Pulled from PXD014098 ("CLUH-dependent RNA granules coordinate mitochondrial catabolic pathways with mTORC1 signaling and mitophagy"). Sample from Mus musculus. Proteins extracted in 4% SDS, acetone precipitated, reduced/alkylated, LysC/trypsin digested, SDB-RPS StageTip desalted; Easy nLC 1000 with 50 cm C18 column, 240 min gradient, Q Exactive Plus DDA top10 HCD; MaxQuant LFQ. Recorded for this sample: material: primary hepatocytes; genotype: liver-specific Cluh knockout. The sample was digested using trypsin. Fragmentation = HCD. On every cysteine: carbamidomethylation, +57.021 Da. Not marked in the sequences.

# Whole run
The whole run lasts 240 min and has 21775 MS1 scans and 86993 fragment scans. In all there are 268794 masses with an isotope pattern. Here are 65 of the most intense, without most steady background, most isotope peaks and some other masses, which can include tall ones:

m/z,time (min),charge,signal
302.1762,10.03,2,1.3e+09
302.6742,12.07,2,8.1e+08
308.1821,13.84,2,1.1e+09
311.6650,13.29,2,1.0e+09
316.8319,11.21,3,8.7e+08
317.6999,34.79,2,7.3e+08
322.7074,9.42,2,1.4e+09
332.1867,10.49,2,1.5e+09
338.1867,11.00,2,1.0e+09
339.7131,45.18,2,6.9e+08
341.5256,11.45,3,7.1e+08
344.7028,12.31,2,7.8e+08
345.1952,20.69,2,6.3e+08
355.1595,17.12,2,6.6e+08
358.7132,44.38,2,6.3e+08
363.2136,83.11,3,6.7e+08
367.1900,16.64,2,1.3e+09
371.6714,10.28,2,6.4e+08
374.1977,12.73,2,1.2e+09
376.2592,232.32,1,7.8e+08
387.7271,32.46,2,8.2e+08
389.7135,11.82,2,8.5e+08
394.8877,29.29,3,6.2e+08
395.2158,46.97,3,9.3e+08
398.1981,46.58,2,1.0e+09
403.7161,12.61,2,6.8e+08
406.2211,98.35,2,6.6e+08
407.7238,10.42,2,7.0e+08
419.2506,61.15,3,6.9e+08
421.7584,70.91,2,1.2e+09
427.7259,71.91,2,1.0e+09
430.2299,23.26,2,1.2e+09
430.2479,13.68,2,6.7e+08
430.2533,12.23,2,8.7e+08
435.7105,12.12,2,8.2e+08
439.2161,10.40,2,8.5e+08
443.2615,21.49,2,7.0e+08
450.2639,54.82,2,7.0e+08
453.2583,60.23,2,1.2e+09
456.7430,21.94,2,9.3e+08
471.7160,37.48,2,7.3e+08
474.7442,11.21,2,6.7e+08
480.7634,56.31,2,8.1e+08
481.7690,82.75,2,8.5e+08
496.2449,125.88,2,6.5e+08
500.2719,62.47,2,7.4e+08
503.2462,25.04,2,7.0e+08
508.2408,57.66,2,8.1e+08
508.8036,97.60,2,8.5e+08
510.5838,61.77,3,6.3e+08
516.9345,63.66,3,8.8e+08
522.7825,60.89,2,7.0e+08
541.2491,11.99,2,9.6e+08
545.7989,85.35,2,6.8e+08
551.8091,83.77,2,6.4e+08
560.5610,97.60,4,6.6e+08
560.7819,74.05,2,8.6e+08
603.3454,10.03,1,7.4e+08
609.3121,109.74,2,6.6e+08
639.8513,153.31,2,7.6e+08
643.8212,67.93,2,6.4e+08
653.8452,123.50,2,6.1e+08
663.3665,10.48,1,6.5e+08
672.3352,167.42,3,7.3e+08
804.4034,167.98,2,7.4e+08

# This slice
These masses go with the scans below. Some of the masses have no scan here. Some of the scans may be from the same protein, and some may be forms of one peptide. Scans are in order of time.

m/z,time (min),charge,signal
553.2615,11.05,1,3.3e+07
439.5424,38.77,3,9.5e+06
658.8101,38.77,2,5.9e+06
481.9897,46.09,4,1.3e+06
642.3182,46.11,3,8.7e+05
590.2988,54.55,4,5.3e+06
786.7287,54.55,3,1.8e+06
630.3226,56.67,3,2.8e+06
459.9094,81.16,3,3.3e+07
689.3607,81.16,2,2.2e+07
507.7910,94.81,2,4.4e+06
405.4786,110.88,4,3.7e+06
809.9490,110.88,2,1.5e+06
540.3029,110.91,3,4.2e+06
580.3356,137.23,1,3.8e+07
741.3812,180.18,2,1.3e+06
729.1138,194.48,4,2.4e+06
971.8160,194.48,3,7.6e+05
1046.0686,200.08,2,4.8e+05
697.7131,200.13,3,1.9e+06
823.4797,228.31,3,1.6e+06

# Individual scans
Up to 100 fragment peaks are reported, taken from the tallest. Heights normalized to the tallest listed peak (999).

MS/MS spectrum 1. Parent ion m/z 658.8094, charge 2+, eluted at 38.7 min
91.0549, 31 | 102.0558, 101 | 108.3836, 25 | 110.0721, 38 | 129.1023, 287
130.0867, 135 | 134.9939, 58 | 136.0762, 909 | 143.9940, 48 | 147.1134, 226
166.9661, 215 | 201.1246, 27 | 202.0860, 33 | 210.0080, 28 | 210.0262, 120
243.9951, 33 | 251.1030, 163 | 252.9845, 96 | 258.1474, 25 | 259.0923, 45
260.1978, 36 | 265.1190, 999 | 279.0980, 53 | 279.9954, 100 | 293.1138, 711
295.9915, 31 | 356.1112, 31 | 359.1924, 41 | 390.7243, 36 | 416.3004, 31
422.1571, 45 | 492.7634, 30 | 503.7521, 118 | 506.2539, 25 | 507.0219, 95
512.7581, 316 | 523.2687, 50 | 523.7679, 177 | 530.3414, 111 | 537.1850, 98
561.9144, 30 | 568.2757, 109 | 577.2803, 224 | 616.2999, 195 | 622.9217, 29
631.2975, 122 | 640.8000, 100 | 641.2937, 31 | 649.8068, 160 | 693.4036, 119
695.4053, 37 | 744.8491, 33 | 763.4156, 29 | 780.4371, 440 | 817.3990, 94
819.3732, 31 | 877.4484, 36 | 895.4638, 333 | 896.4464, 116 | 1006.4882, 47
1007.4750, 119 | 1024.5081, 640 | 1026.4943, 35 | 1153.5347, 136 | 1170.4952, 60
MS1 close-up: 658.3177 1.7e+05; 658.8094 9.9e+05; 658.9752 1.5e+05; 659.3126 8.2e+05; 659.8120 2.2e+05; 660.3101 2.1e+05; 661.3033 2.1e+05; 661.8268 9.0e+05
First choice: YEEDSYNRLK 99%
Fragment annotation:
- immonium E, 102.0558
- y1-H2O, 129.1023
- y1-NH3, 130.0867
- immonium Y, 136.0762
- y1, 147.1134
- internal-SY, 251.1030
- internal-EE, 259.0923
- y2, 260.1978
- a2, 265.1190
- b2, 293.1138
- y6++, 390.7243
- y3, 416.3004
- b3, 422.1571
- y8-H2O++, 503.7521
- y8++, 512.7581
- y4, 530.3414
- b4, 537.1850
- y9-H2O++, 568.2757
- y9++, 577.2803
- precursor-H2O++, 649.8068
- y5, 693.4036
- y6-NH3, 763.4156
- y6, 780.4371
- y7-H2O, 877.4484
- y7, 895.4638
- y8-H2O, 1006.4882
- y8-NH3, 1007.4750
- y8, 1024.5081

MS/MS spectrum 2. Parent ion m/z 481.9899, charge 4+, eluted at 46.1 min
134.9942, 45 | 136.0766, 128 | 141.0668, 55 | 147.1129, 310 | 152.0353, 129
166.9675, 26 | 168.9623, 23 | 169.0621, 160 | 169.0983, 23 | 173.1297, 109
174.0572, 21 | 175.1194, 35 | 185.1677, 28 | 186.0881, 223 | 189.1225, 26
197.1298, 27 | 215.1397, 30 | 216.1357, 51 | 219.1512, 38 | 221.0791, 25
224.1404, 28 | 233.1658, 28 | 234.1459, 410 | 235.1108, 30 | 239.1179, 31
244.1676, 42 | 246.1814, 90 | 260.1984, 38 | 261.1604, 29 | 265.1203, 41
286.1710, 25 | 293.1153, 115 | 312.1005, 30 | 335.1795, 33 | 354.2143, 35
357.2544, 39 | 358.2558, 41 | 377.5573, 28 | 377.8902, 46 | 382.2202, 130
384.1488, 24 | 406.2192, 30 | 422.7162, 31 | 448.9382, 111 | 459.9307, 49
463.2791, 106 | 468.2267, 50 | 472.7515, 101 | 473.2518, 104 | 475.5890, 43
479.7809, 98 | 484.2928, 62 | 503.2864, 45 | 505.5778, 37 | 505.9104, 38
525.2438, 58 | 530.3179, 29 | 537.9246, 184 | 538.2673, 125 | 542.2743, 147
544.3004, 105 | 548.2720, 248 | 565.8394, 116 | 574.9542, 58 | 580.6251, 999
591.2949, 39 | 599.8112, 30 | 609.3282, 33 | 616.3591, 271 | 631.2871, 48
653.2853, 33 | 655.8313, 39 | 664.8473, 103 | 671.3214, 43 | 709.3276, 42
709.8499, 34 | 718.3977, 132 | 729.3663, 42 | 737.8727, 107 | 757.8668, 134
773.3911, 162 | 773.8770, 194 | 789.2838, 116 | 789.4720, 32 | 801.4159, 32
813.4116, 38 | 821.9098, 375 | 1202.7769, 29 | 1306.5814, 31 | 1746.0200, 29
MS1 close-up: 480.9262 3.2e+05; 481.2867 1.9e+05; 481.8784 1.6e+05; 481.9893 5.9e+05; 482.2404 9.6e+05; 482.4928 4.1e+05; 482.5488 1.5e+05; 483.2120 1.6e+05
First choice: GQPPAEEEEGERALREK 99%
Fragment annotation:
- y1, 147.1129
- b2-NH3, 169.0621
- b2, 186.0881
- y10+++, 406.2192
- y8++, 479.7809
- y9++, 544.3004
- y14+++, 548.2720
- y15+++, 580.6251
- y10-H2O++, 599.8112
- internal-PPAEEE, 653.2853
- b7, 709.3276
- y12-NH3++, 729.3663
- y12++, 737.8727
- y13++, 773.3911
- y14-NH3++, 813.4116
- y14++, 821.9098

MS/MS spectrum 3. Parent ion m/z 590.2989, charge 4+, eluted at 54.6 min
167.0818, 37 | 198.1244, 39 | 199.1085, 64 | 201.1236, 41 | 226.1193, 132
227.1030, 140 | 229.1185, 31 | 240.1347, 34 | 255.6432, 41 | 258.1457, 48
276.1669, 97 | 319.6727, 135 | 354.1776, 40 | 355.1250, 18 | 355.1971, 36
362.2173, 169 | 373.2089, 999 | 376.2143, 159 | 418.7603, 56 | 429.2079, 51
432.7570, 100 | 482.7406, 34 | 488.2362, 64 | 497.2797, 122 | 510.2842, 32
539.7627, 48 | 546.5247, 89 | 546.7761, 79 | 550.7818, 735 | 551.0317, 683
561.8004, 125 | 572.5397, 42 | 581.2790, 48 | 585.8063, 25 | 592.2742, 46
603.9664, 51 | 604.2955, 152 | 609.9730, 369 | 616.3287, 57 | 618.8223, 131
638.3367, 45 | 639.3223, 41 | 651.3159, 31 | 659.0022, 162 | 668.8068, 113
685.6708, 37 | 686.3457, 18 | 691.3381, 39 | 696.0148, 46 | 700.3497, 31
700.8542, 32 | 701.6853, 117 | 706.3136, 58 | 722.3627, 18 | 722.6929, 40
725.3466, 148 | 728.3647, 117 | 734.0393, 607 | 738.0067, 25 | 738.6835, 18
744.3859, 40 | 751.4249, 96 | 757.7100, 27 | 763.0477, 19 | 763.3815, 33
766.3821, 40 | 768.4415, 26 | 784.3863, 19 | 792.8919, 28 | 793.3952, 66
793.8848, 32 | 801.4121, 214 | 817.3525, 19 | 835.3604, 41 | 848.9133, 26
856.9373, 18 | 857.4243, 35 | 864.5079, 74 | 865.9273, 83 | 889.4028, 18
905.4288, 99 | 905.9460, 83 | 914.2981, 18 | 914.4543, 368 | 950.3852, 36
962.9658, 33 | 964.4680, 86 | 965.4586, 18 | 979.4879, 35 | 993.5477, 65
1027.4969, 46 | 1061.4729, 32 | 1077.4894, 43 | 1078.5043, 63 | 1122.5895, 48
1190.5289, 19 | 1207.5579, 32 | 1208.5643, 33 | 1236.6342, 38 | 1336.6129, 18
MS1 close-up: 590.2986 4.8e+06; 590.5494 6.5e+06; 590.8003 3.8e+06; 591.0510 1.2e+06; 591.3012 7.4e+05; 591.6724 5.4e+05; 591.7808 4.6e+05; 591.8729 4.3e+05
First choice: ASPQQRQILEENYGQKDPEK 99%
Fragment annotation:
- y2-H2O, 258.1457
- internal-PQQ, 354.1776
- y3-H2O, 355.1971
- y3, 373.2089
- internal-GQKD, 429.2079
- y8++, 482.7406
- y4, 488.2362
- y9++, 539.7627
- y18++++, 550.7818
- y18++++ isotope, 551.0317
- y19++++, 572.5397
- y5, 616.3287
- internal-PQQRQ, 638.3367
- b6-NH3, 651.3159
- y16+++, 659.0022
- y11++, 668.8068
- y17+++, 701.6853
- y12++, 725.3466
- y18+++, 734.0393
- y6, 744.3859
- internal-PQQRQI, 751.4249
- y19+++, 763.0477
- y19+++ isotope, 763.3815
- y7-NH3, 784.3863
- y7, 801.4121
- y8, 964.4680
- y16-NH3++, 979.4879
- y9, 1078.5043
- y10-NH3, 1190.5289
- y10, 1207.5579
- y10 isotope, 1208.5643
- y11, 1336.6129

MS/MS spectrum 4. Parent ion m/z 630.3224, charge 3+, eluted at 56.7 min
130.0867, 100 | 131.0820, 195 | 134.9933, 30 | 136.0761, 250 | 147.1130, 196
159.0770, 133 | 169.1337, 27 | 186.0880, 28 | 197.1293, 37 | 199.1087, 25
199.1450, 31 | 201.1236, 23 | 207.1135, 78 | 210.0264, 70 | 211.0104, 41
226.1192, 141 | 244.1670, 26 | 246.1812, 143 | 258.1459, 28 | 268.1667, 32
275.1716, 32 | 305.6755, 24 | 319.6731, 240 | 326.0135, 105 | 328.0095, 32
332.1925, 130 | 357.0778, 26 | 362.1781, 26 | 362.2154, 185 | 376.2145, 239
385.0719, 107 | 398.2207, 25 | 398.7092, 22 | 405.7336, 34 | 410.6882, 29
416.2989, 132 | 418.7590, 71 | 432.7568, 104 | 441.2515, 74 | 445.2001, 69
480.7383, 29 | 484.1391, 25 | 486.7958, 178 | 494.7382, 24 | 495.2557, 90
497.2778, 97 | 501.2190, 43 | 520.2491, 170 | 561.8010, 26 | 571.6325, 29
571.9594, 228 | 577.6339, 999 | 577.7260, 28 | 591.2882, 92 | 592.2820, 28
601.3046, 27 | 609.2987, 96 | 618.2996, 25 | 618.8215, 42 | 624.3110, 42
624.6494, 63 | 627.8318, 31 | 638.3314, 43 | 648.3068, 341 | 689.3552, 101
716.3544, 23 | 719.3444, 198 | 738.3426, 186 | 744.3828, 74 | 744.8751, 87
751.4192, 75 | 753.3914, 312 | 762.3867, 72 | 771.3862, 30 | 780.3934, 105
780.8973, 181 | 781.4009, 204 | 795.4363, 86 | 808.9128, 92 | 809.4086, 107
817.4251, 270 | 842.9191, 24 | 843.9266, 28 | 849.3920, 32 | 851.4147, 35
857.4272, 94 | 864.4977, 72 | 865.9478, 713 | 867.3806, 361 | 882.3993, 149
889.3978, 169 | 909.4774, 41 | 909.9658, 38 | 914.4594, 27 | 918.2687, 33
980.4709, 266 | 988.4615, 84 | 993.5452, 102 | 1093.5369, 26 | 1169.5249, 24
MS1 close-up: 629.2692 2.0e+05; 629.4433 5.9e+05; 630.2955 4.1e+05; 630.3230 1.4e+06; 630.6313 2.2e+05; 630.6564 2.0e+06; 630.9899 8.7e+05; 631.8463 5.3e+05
Compared with scan 3, this peptide measures about 469.22 Da lighter. Shifted by that mass: scan 3's y5 to 147.1130 (y1 here), y6 to 275.1716 (y2 here), y7 to 332.1925 (y3 here), y8 to 495.2557 (y4 here), y10 to 738.3426 (y6 here).
First choice: ASPQQRQILEENYGQK 99%
Fragment annotation:
- y1-NH3, 130.0867
- a2, 131.0820
- immonium Y, 136.0761
- y1, 147.1130
- b2, 159.0770
- y2-NH3, 258.1459
- y2, 275.1716
- y3, 332.1925
- b7++, 398.7092
- y4, 495.2557
- y14+++, 577.6339
- y5-NH3, 592.2820
- y5, 609.2987
- precursor-H2O+++, 624.3110
- precursor-NH3+++, 624.6494
- y11++, 689.3552
- y6, 738.3426
- y12-H2O++, 744.3828
- y12-NH3++, 744.8751
- internal-PQQRQI, 751.4192
- y12++, 753.3914
- y13-NH3++, 808.9128
- y13-NH3++ isotope, 809.4086
- y13++, 817.4251
- y14-NH3++, 857.4272
- y14++, 865.9478
- y7, 867.3806
- b8, 909.4774
- y8, 980.4709

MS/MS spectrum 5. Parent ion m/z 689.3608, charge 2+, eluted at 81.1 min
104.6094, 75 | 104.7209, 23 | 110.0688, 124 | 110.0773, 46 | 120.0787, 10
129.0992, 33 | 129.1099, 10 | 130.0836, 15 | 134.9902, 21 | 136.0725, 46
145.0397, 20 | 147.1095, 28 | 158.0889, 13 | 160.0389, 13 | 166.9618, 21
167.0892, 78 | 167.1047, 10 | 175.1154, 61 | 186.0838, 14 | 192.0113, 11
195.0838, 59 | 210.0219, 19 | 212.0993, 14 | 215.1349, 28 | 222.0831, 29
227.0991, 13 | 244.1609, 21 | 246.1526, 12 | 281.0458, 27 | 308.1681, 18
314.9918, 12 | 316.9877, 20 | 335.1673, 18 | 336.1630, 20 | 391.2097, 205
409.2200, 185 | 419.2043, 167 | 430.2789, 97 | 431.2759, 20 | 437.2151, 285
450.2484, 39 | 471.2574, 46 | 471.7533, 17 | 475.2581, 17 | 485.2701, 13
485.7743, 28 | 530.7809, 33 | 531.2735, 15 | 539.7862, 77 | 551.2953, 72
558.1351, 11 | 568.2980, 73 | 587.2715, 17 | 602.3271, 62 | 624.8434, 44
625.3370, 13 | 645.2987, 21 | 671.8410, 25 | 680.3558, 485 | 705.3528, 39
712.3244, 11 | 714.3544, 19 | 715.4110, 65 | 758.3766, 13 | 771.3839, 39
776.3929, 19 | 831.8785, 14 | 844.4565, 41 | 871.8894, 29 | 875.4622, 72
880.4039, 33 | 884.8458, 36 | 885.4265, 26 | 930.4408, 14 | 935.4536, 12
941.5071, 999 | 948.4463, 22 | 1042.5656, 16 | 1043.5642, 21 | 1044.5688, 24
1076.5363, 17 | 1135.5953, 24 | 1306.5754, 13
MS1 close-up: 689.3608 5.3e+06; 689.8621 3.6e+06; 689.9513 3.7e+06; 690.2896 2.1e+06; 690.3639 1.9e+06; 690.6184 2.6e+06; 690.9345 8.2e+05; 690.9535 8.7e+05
First choice: ELGHPEIGDAIAR 99%
Fragment annotation:
- a4, 409.2200
- b4-H2O, 419.2043
- y4, 430.2789
- b4, 437.2151
- y9++, 471.2574
- y10-H2O++, 530.7809
- y10-NH3++, 531.2735
- y10++, 539.7862
- y11++, 568.2980
- y6, 602.3271
- y12++, 624.8434
- b6-H2O, 645.2987
- precursor-H2O++, 680.3558
- y7, 715.4110
- b7, 776.3929
- y8, 844.4565
- b9-H2O, 930.4408
- y9, 941.5071
- b9, 948.4463
- y11, 1135.5953

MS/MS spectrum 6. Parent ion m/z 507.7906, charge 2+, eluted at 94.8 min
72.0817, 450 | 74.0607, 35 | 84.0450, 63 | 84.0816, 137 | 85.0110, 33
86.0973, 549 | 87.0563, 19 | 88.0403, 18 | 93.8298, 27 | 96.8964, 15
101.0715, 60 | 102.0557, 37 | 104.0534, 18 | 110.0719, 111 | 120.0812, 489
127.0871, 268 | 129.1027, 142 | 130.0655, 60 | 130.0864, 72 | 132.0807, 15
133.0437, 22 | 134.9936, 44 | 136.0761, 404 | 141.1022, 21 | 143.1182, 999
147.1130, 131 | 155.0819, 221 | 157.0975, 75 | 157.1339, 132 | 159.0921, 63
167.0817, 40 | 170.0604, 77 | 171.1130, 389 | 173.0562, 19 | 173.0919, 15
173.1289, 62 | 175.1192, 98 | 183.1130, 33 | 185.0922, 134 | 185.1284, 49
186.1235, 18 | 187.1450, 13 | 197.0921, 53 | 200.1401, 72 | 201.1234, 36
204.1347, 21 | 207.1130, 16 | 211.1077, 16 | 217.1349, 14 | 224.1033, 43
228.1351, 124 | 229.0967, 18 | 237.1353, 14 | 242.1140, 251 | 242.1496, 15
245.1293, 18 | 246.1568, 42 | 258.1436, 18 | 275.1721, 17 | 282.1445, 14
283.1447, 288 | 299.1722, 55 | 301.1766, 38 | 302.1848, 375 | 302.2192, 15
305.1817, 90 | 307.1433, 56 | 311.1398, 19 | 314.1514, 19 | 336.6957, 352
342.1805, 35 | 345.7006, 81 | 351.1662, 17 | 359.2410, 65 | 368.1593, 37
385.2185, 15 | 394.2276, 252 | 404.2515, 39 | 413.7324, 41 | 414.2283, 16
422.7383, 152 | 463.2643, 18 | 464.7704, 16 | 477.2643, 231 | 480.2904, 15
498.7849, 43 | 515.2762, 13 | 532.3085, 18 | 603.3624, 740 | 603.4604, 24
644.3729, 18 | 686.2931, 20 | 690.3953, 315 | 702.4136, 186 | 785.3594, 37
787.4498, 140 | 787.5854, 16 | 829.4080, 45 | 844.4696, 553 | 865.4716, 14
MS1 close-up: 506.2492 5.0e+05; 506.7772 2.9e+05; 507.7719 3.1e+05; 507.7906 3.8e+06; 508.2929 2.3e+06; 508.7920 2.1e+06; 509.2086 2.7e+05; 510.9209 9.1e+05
First choice: AVGPSPFLAR 99%
Fragment annotation:
- immonium V, 72.0817
- immonium L/I, 86.0973
- immonium F, 120.0812
- internal-GP-CO, 127.0871
- internal-VG-CO, 129.1027
- a2, 143.1182
- internal-GP, 155.0819
- internal-VG, 157.0975
- internal-LA-CO, 157.1339
- internal-PS-H2O, 167.0817
- b2, 171.1130
- y1, 175.1192
- internal-PS, 185.0922
- internal-LA, 185.1284
- a3, 200.1401
- internal-PF-CO, 217.1349
- internal-GPS-H2O, 224.1033
- b3, 228.1351
- internal-GPS, 242.1140
- internal-PF, 245.1293
- y2, 246.1568
- internal-PSP, 282.1445
- y5++, 302.1848
- y6-H2O++, 336.6957
- y6++, 345.7006
- y3, 359.2410
- y7-H2O++, 385.2185
- y7++, 394.2276
- y8-H2O++, 413.7324
- y8-NH3++, 414.2283
- y8++, 422.7383
- y9-H2O++, 463.2643
- precursor-H2O++, 498.7849
- y5, 603.3624
- y6, 690.3953
- y7, 787.4498
- y8, 844.4696

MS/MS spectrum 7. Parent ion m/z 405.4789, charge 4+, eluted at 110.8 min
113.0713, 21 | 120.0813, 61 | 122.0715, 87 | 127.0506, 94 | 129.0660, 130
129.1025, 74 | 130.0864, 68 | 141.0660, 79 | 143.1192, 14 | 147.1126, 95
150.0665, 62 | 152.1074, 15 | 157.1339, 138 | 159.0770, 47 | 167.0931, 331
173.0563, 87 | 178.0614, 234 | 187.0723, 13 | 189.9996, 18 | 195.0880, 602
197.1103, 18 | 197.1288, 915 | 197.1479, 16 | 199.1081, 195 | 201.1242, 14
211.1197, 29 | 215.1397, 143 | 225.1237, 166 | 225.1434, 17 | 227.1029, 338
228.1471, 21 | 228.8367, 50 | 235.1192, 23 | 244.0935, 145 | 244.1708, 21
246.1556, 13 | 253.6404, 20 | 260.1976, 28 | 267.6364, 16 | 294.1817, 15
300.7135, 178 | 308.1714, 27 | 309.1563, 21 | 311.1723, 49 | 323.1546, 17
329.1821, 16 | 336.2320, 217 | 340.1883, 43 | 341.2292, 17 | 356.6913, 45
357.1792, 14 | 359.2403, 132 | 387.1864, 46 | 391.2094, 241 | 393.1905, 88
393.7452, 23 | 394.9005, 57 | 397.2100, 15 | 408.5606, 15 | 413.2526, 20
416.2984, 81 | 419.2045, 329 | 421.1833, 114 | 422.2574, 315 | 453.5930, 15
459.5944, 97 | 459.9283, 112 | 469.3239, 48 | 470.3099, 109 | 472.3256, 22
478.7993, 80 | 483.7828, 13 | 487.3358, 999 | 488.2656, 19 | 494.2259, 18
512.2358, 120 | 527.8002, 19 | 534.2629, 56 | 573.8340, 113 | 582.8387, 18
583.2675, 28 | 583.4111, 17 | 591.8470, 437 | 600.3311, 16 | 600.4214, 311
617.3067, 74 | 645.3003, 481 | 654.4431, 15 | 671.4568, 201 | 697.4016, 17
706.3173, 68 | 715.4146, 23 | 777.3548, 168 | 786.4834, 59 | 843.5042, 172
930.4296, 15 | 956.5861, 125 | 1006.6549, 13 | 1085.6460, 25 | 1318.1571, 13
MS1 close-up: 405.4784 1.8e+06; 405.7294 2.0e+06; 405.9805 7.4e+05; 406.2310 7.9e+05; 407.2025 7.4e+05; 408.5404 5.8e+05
Relative to scan 5, this peptide measures about 241.18 Da heavier. Moved by the same mass, divided by the ion's charge: scan 5's y4 to 671.4568 (y6 here), y6 to 843.5042 (y8 here), y7 to 956.5861 (y9 here), y9++ to 591.8470 (y11++ here).
First choice: ELGHPEIGDAIARLK 99%
Fragment annotation:
- y1-H2O, 129.1025
- y1-NH3, 130.0864
- y1, 147.1126
- internal-DA-CO, 159.0770
- internal-GH-CO, 167.0931
- internal-GD, 173.0563
- internal-DA, 187.0723
- internal-GH, 195.0880
- internal-PE-CO, 199.1081
- a2, 215.1397
- b2-H2O, 225.1237
- internal-PE, 227.1029
- internal-AR, 228.1471
- internal-HP, 235.1192
- internal-GDA, 244.0935
- y4++, 244.1708
- y2, 260.1976
- b5++, 267.6364
- y5++, 300.7135
- internal-LGH, 308.1714
- b6-H2O++, 323.1546
- y6++, 336.2320
- internal-PEI, 340.1883
- internal-IAR, 341.2292
- internal-IGDA, 357.1792
- y7++, 393.7452
- y11+++, 394.9005
- internal-PEIG, 397.2100
- y8-H2O++, 413.2526
- y3, 416.2984
- b4-H2O, 419.2045
- internal-GHPE, 421.1833
- y8++, 422.2574
- y13+++, 459.5944
- y13+++ isotope, 459.9283
- y4-H2O, 469.3239
- y4-NH3, 470.3099
- y9++, 478.7993
- y4, 487.3358
- internal-PEIGD, 512.2358
- b5, 534.2629
- y11-H2O++, 582.8387
- y11++, 591.8470
- y5, 600.4214
- b6-H2O, 645.3003
- y6, 671.4568
- y7, 786.4834
- y8, 843.5042
- b9-H2O, 930.4296
- y9, 956.5861

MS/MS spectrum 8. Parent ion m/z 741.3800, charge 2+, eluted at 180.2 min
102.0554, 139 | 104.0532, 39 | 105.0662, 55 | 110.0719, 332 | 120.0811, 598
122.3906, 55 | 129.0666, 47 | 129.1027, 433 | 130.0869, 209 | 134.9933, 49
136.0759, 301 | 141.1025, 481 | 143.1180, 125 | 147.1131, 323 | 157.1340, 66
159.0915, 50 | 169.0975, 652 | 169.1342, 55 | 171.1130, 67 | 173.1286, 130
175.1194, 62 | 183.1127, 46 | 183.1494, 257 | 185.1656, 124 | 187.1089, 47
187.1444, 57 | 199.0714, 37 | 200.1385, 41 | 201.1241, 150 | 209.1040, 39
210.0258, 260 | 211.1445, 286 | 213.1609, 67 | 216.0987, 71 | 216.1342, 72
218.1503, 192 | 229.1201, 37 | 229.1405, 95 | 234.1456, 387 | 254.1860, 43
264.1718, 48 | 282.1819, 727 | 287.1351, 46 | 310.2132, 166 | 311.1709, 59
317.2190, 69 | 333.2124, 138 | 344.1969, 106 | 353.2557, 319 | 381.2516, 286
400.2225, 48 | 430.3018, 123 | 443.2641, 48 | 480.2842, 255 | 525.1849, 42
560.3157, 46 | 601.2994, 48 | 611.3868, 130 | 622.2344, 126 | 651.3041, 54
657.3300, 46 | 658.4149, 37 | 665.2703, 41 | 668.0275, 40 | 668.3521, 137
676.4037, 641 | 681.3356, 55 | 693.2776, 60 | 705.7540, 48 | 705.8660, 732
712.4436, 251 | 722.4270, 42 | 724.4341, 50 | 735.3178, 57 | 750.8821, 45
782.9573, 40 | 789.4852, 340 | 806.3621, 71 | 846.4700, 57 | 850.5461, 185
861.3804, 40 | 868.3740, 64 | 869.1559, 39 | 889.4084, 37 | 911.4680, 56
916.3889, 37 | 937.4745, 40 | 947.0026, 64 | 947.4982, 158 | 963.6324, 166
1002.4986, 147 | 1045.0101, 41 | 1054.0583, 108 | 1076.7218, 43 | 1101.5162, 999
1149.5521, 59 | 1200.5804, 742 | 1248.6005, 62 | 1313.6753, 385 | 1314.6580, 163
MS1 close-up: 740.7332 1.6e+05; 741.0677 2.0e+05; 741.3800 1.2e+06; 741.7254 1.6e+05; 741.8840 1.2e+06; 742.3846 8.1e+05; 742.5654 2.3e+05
First choice: unassigned
Some peaks fit a peptide that may have been co-isolated: ISQAEEDDQQLLGHLLLVAK, 3+, precursor 740.74. Ions: y1 147.1131, b2 201.1241, y2 218.1503, y3 317.2190, y4 430.3018, y8 850.5461, y9 963.6324, y10 1076.7218

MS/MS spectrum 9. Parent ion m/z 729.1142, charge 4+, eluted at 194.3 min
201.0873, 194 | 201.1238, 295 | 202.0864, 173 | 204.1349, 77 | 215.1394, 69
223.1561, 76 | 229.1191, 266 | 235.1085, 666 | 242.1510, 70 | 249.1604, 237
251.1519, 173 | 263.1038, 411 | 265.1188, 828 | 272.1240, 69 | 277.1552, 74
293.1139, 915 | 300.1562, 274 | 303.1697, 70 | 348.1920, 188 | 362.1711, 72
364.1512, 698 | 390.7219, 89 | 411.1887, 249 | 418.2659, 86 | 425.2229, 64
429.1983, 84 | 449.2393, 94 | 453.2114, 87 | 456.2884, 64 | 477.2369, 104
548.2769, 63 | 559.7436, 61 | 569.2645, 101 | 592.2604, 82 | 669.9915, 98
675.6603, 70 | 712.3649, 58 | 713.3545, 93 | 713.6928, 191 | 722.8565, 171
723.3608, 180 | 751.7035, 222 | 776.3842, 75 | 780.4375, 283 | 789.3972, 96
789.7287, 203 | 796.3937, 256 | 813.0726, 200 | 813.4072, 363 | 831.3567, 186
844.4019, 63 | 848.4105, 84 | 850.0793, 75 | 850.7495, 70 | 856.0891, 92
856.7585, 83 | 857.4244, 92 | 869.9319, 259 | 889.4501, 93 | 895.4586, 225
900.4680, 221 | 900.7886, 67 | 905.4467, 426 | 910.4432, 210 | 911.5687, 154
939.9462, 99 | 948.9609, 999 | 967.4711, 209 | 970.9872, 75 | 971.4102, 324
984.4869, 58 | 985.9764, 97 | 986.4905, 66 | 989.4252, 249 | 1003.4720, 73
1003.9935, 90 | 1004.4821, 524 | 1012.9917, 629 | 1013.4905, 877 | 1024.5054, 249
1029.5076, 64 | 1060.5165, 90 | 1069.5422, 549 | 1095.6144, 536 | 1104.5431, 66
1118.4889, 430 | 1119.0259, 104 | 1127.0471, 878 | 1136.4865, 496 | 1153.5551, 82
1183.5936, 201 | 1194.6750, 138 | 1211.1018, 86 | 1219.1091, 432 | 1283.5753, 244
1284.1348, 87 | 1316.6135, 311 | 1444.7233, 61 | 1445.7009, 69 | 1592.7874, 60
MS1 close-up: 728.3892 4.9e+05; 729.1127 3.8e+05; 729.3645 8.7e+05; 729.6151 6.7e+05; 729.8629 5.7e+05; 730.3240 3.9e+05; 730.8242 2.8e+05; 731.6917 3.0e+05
Relative to scan 1, the neutral mass is about 1596.82 Da heavier. Shared peaks include that scan's y6, y6++, y7 and y8.
First choice: ALYEALDLQSAFFKYEEDSYNRLK 99%
Fragment annotation:
- internal-ALD, 300.1562
- b3, 348.1920
- internal-YEA, 364.1512
- y6++, 390.7219
- internal-EALD, 429.1983
- a4, 449.2393
- internal-SAFF, 453.2114
- b4, 477.2369
- b5, 548.2769
- y16+++, 675.6603
- y17+++, 713.3545
- y17+++ isotope, 713.6928
- y11++, 722.8565
- y11++ isotope, 723.3608
- y18+++, 751.7035
- b7, 776.3842
- y6, 780.4375
- y19+++, 789.3972
- y19+++ isotope, 789.7287
- y12++, 796.3937
- y20+++, 813.0726
- y20+++ isotope, 813.4072
- y21+++, 856.0891
- y13++, 869.9319
- y7, 895.4586
- y14++, 905.4467
- y22+++, 910.4432
- y15-H2O++, 939.9462
- y15++, 948.9609
- y16-H2O++, 1003.9935
- y16-NH3++, 1004.4821
- y16++, 1012.9917
- y16++ isotope, 1013.4905
- y8, 1024.5054
- y17-H2O++, 1060.5165
- y17++, 1069.5422
- b10, 1104.5431
- y18++, 1127.0471
- y9, 1153.5551
- y19++, 1183.5936
- y20++, 1219.1091
- y10, 1316.6135
- y11, 1444.7233

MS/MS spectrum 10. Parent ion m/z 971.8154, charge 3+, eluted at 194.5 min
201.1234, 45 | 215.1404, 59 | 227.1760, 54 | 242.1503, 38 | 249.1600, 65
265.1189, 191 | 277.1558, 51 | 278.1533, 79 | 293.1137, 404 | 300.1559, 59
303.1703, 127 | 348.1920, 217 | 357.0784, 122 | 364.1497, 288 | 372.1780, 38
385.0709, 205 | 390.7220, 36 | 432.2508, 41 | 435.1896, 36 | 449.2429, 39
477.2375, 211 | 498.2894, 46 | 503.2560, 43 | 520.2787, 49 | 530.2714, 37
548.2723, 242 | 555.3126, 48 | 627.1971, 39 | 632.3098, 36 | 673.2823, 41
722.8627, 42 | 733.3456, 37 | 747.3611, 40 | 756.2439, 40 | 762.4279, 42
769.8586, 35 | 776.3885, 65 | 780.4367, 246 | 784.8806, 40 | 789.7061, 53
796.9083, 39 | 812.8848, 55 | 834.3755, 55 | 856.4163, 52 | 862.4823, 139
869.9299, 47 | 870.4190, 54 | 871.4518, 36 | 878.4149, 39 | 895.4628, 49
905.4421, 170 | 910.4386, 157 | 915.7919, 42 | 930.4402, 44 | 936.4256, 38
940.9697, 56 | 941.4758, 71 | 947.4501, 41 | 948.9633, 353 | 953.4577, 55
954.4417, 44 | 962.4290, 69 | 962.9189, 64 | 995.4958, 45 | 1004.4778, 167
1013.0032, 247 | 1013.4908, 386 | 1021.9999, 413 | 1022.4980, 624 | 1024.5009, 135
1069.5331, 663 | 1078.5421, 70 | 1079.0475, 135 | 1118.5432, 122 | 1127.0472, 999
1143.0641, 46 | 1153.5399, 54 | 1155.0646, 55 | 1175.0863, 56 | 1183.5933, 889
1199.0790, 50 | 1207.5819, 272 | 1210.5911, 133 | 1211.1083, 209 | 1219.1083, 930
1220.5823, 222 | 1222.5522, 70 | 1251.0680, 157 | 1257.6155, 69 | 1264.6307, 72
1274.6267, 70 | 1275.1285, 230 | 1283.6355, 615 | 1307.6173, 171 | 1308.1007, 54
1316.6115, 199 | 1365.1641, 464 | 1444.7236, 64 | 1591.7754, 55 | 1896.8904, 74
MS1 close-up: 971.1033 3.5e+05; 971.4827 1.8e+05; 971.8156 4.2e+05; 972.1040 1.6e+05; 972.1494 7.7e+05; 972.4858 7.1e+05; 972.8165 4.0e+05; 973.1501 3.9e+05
The same neutral mass as scan 9, in a different charge state and at about the same time. The peaks in common include that scan's y14++, y15++, y16++, y17++, y18++, y19++, y20++ and y22+++.
First choice: ALYEALDLQSAFFKYEEDSYNRLK 99%
Fragment annotation:
- internal-LQ, 242.1503
- internal-LY-CO, 249.1600
- internal-YE-CO, 265.1189
- internal-LY, 277.1558
- internal-YE, 293.1137
- internal-ALD, 300.1559
- b3, 348.1920
- internal-YEA, 364.1497
- y6++, 390.7220
- a4, 449.2429
- b4, 477.2375
- a5, 520.2787
- b5-H2O, 530.2714
- b5, 548.2723
- y11++, 722.8627
- y6-H2O, 762.4279
- b7, 776.3885
- y6, 780.4367
- y13++, 869.9299
- b8-H2O, 871.4518
- y7, 895.4628
- y14++, 905.4421
- y22+++, 910.4386
- y15++, 948.9633
- y16-NH3++, 1004.4778
- y16++, 1013.0032
- y8, 1024.5009
- y17++, 1069.5331
- y18-NH3++, 1118.5432
- y18++, 1127.0472
- y9, 1153.5399
- y19-NH3++, 1175.0863
- y19++, 1183.5933
- y20-NH3++, 1210.5911
- y20++, 1219.1083
- y21-H2O++, 1274.6267
- y21-NH3++, 1275.1285
- y21++, 1283.6355
- y10, 1316.6115
- y22++, 1365.1641
- y11, 1444.7236
- y12, 1591.7754
- y15, 1896.8904

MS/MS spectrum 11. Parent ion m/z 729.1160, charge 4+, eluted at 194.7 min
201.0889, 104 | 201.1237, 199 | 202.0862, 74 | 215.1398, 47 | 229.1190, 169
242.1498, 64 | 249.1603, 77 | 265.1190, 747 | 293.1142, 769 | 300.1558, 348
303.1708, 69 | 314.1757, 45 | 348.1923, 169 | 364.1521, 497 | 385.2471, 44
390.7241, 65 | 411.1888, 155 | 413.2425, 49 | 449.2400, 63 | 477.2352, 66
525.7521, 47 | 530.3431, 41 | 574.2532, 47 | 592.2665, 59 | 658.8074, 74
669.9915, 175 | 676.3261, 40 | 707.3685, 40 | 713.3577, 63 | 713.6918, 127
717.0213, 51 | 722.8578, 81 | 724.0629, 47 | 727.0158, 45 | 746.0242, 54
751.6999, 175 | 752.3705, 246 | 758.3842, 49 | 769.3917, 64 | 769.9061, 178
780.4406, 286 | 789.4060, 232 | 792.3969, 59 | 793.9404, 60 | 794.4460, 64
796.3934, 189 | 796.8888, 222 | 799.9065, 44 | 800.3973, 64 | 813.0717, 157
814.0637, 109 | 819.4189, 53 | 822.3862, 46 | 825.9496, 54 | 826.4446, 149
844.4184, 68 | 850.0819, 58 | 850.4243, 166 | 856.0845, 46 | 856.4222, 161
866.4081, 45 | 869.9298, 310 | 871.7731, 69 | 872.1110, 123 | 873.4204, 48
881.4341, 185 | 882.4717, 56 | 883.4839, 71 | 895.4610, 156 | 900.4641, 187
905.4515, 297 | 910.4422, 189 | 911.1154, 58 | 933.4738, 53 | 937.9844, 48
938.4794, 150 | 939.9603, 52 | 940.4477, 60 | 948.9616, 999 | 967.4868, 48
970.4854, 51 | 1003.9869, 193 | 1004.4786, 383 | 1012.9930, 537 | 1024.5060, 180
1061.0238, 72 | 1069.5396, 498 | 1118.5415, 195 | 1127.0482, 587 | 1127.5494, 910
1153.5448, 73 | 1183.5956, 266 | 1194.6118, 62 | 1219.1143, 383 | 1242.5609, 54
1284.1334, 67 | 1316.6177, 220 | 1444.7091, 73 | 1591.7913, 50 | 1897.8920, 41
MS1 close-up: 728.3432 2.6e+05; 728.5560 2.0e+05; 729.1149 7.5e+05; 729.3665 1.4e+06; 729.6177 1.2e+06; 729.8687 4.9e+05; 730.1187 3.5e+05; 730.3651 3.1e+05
Same precursor as scan 9 and at about the same time. The peaks in common include that scan's y18++, y18+++, y19++, y19+++, y20++, y20+++, y21+++ and y22+++.
First choice: ALYEALDLQSAFFKYEEDSYNRLK 99%
Fragment annotation:
- internal-EA, 201.0889
- internal-LD-CO, 201.1237
- internal-LD, 229.1190
- internal-LQ, 242.1498
- internal-YE-CO, 265.1190
- internal-YE, 293.1142
- internal-ALD, 300.1558
- b3, 348.1923
- internal-YEA, 364.1521
- y6++, 390.7241
- internal-ALDL, 413.2425
- a4, 449.2400
- b4, 477.2352
- y4, 530.3431
- y10++, 658.8074
- y17+++, 713.3577
- y17+++ isotope, 713.6918
- y11++, 722.8578
- y18+++, 751.6999
- b7-H2O, 758.3842
- y6, 780.4406
- y19+++, 789.4060
- y12++, 796.3934
- y12++ isotope, 796.8888
- y20+++, 813.0717
- y21+++, 856.0845
- y13++, 869.9298
- y7, 895.4610
- y14++, 905.4515
- y22+++, 910.4422
- y15-H2O++, 939.9603
- y15-NH3++, 940.4477
- y15++, 948.9616
- y16-H2O++, 1003.9869
- y16-NH3++, 1004.4786
- y16++, 1012.9930
- y8, 1024.5060
- y17-NH3++, 1061.0238
- y17++, 1069.5396
- y18-NH3++, 1118.5415
- y18++, 1127.0482
- y18++ isotope, 1127.5494
- y9, 1153.5448
- y19++, 1183.5956
- y20++, 1219.1143
- y10, 1316.6177
- y11, 1444.7091
- y12, 1591.7913

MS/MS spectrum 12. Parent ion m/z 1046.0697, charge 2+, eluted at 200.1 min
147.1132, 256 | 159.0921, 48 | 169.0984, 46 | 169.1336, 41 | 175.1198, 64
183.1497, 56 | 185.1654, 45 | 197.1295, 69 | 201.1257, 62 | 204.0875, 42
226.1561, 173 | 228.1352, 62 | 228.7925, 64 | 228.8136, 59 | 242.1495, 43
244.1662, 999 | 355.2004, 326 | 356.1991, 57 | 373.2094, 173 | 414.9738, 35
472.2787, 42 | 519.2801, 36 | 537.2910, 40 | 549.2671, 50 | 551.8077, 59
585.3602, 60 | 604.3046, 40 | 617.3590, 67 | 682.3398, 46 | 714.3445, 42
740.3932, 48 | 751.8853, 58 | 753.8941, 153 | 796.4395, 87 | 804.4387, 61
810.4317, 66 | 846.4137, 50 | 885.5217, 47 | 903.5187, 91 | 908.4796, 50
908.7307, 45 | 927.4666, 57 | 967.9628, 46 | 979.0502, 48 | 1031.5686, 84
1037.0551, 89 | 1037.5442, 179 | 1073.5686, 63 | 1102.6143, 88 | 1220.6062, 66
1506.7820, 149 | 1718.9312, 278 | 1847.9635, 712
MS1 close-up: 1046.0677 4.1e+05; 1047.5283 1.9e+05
First choice: YNRGLTVVQAFQELVEPK 99%
Fragment annotation:
- y1, 147.1132
- internal-TV, 201.1257
- y2-H2O, 226.1561
- internal-VQ, 228.1352
- y2, 244.1662
- y3-H2O, 355.2004
- y3, 373.2094
- y4, 472.2787
- b10++, 551.8077
- y5, 585.3602
- b13++, 753.8941
- b7, 804.4387
- b14++, 810.4317
- b8, 903.5187
- b9, 1031.5686
- precursor-H2O++, 1037.0551
- precursor-NH3++, 1037.5442
- b10, 1102.6143
- b13, 1506.7820
- b15, 1718.9312
- b16, 1847.9635

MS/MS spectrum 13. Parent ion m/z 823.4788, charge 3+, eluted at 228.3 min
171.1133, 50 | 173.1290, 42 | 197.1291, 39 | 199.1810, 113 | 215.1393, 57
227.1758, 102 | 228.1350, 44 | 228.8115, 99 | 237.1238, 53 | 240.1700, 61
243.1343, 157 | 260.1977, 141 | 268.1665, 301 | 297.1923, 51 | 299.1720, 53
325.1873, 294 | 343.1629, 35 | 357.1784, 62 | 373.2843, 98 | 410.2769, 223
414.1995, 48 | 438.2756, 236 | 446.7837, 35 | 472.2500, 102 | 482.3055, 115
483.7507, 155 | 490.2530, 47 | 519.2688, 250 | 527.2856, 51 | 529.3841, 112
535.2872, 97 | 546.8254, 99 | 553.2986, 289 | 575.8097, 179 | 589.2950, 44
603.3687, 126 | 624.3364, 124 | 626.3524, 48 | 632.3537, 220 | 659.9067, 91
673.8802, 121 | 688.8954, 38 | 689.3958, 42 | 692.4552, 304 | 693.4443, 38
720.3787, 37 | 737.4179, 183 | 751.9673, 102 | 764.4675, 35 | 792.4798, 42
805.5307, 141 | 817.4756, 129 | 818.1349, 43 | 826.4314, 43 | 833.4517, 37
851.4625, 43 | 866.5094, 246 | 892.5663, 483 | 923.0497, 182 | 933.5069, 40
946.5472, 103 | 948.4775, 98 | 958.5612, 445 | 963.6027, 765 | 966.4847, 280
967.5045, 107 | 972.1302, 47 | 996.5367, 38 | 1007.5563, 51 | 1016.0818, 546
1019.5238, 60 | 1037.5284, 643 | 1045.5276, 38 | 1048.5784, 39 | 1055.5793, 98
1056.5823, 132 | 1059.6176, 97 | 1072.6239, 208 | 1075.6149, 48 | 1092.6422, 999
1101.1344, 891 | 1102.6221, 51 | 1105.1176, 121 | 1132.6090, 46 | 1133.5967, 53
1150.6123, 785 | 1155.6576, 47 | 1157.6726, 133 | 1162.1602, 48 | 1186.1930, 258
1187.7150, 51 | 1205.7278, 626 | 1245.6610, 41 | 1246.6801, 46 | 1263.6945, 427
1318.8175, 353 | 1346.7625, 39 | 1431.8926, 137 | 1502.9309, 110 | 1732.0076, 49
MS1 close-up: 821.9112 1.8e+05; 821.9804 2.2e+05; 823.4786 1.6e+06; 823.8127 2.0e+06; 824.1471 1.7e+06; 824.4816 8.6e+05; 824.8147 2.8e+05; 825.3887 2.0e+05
First choice: PGIGLDAINDALLLEASIYRLLK 99%
Fragment annotation:
- internal-GI, 171.1133
- internal-LL-CO, 199.1810
- internal-LE-CO, 215.1393
- internal-LL, 227.1758
- internal-IN, 228.1350
- a3, 240.1700
- internal-LE, 243.1343
- y2, 260.1977
- b3, 268.1665
- a4, 297.1923
- internal-AIN, 299.1720
- b4, 325.1873
- internal-IND, 343.1629
- internal-GLDA, 357.1784
- y3, 373.2843
- a5, 410.2769
- internal-DAIN, 414.1995
- b5, 438.2756
- y7++, 446.7837
- y8++, 482.3055
- y4, 529.3841
- b6-H2O, 535.2872
- y9++, 546.8254
- b6, 553.2986
- y10++, 603.3687
- b7, 624.3364
- y11++, 659.9067
- y5, 692.4552
- b8, 737.4179
- y13++, 751.9673
- y6, 805.5307
- precursor-H2O+++, 817.4756
- b9-H2O, 833.4517
- b9, 851.4625
- y15++, 866.5094
- y7, 892.5663
- y16++, 923.0497
- b10-H2O, 948.4775
- y17++, 958.5612
- y8, 963.6027
- b10, 966.4847
- y18-NH3++, 1007.5563
- y18++, 1016.0818
- b11-H2O, 1019.5238
- b11, 1037.5284
- b20++, 1048.5784
- y19++, 1072.6239
- y9-NH3, 1075.6149
- y9, 1092.6422
- y20++, 1101.1344
- b21++, 1105.1176
- b12-H2O, 1132.6090
- b12-NH3, 1133.5967
- b12, 1150.6123
- y21++, 1157.6726
- y22++, 1186.1930
- y10-H2O, 1187.7150
- y10, 1205.7278
- b13-NH3, 1246.6801
- b13, 1263.6945
- y11, 1318.8175
- y12, 1431.8926
- y13, 1502.9309
- y15, 1732.0076

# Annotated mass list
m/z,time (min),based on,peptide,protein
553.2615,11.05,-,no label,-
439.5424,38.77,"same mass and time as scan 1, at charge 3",YEEDSYNRLK,Fdps
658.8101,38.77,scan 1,YEEDSYNRLK,Fdps
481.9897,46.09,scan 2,GQPPAEEEEGERALREK,Zc3h4
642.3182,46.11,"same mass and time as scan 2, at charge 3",GQPPAEEEEGERALREK,Zc3h4
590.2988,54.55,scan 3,ASPQQRQILEENYGQKDPEK,Fdps
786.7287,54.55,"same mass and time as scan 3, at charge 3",ASPQQRQILEENYGQKDPEK,Fdps
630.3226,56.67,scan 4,ASPQQRQILEENYGQK,Fdps
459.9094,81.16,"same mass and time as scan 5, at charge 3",ELGHPEIGDAIAR,Fdps
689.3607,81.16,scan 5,ELGHPEIGDAIAR,Fdps
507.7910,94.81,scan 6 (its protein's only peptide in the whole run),AVGPSPFLAR,Eepd1 (rests on one peptide)
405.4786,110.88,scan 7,ELGHPEIGDAIARLK,Fdps
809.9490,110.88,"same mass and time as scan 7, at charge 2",ELGHPEIGDAIARLK,Fdps
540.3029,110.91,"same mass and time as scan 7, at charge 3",ELGHPEIGDAIARLK,Fdps
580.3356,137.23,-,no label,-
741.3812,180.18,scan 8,no label,-
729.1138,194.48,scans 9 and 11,ALYEALDLQSAFFKYEEDSYNRLK,Fdps
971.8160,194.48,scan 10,ALYEALDLQSAFFKYEEDSYNRLK,Fdps
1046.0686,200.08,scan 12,YNRGLTVVQAFQELVEPK,Fdps
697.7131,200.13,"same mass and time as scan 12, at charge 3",YNRGLTVVQAFQELVEPK,Fdps
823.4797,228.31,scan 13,PGIGLDAINDALLLEASIYRLLK,Fdps

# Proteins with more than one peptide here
- Scans 1, 3, 4, 5, 7, 9, 10, 11, 12 and 13: 8 peptides of Farnesyl pyrophosphate synthase (Fdps, Q920E5). These scans cover residues 32-46, 58-75, 122-144, 278-297 and 303-326 of its 353 residues.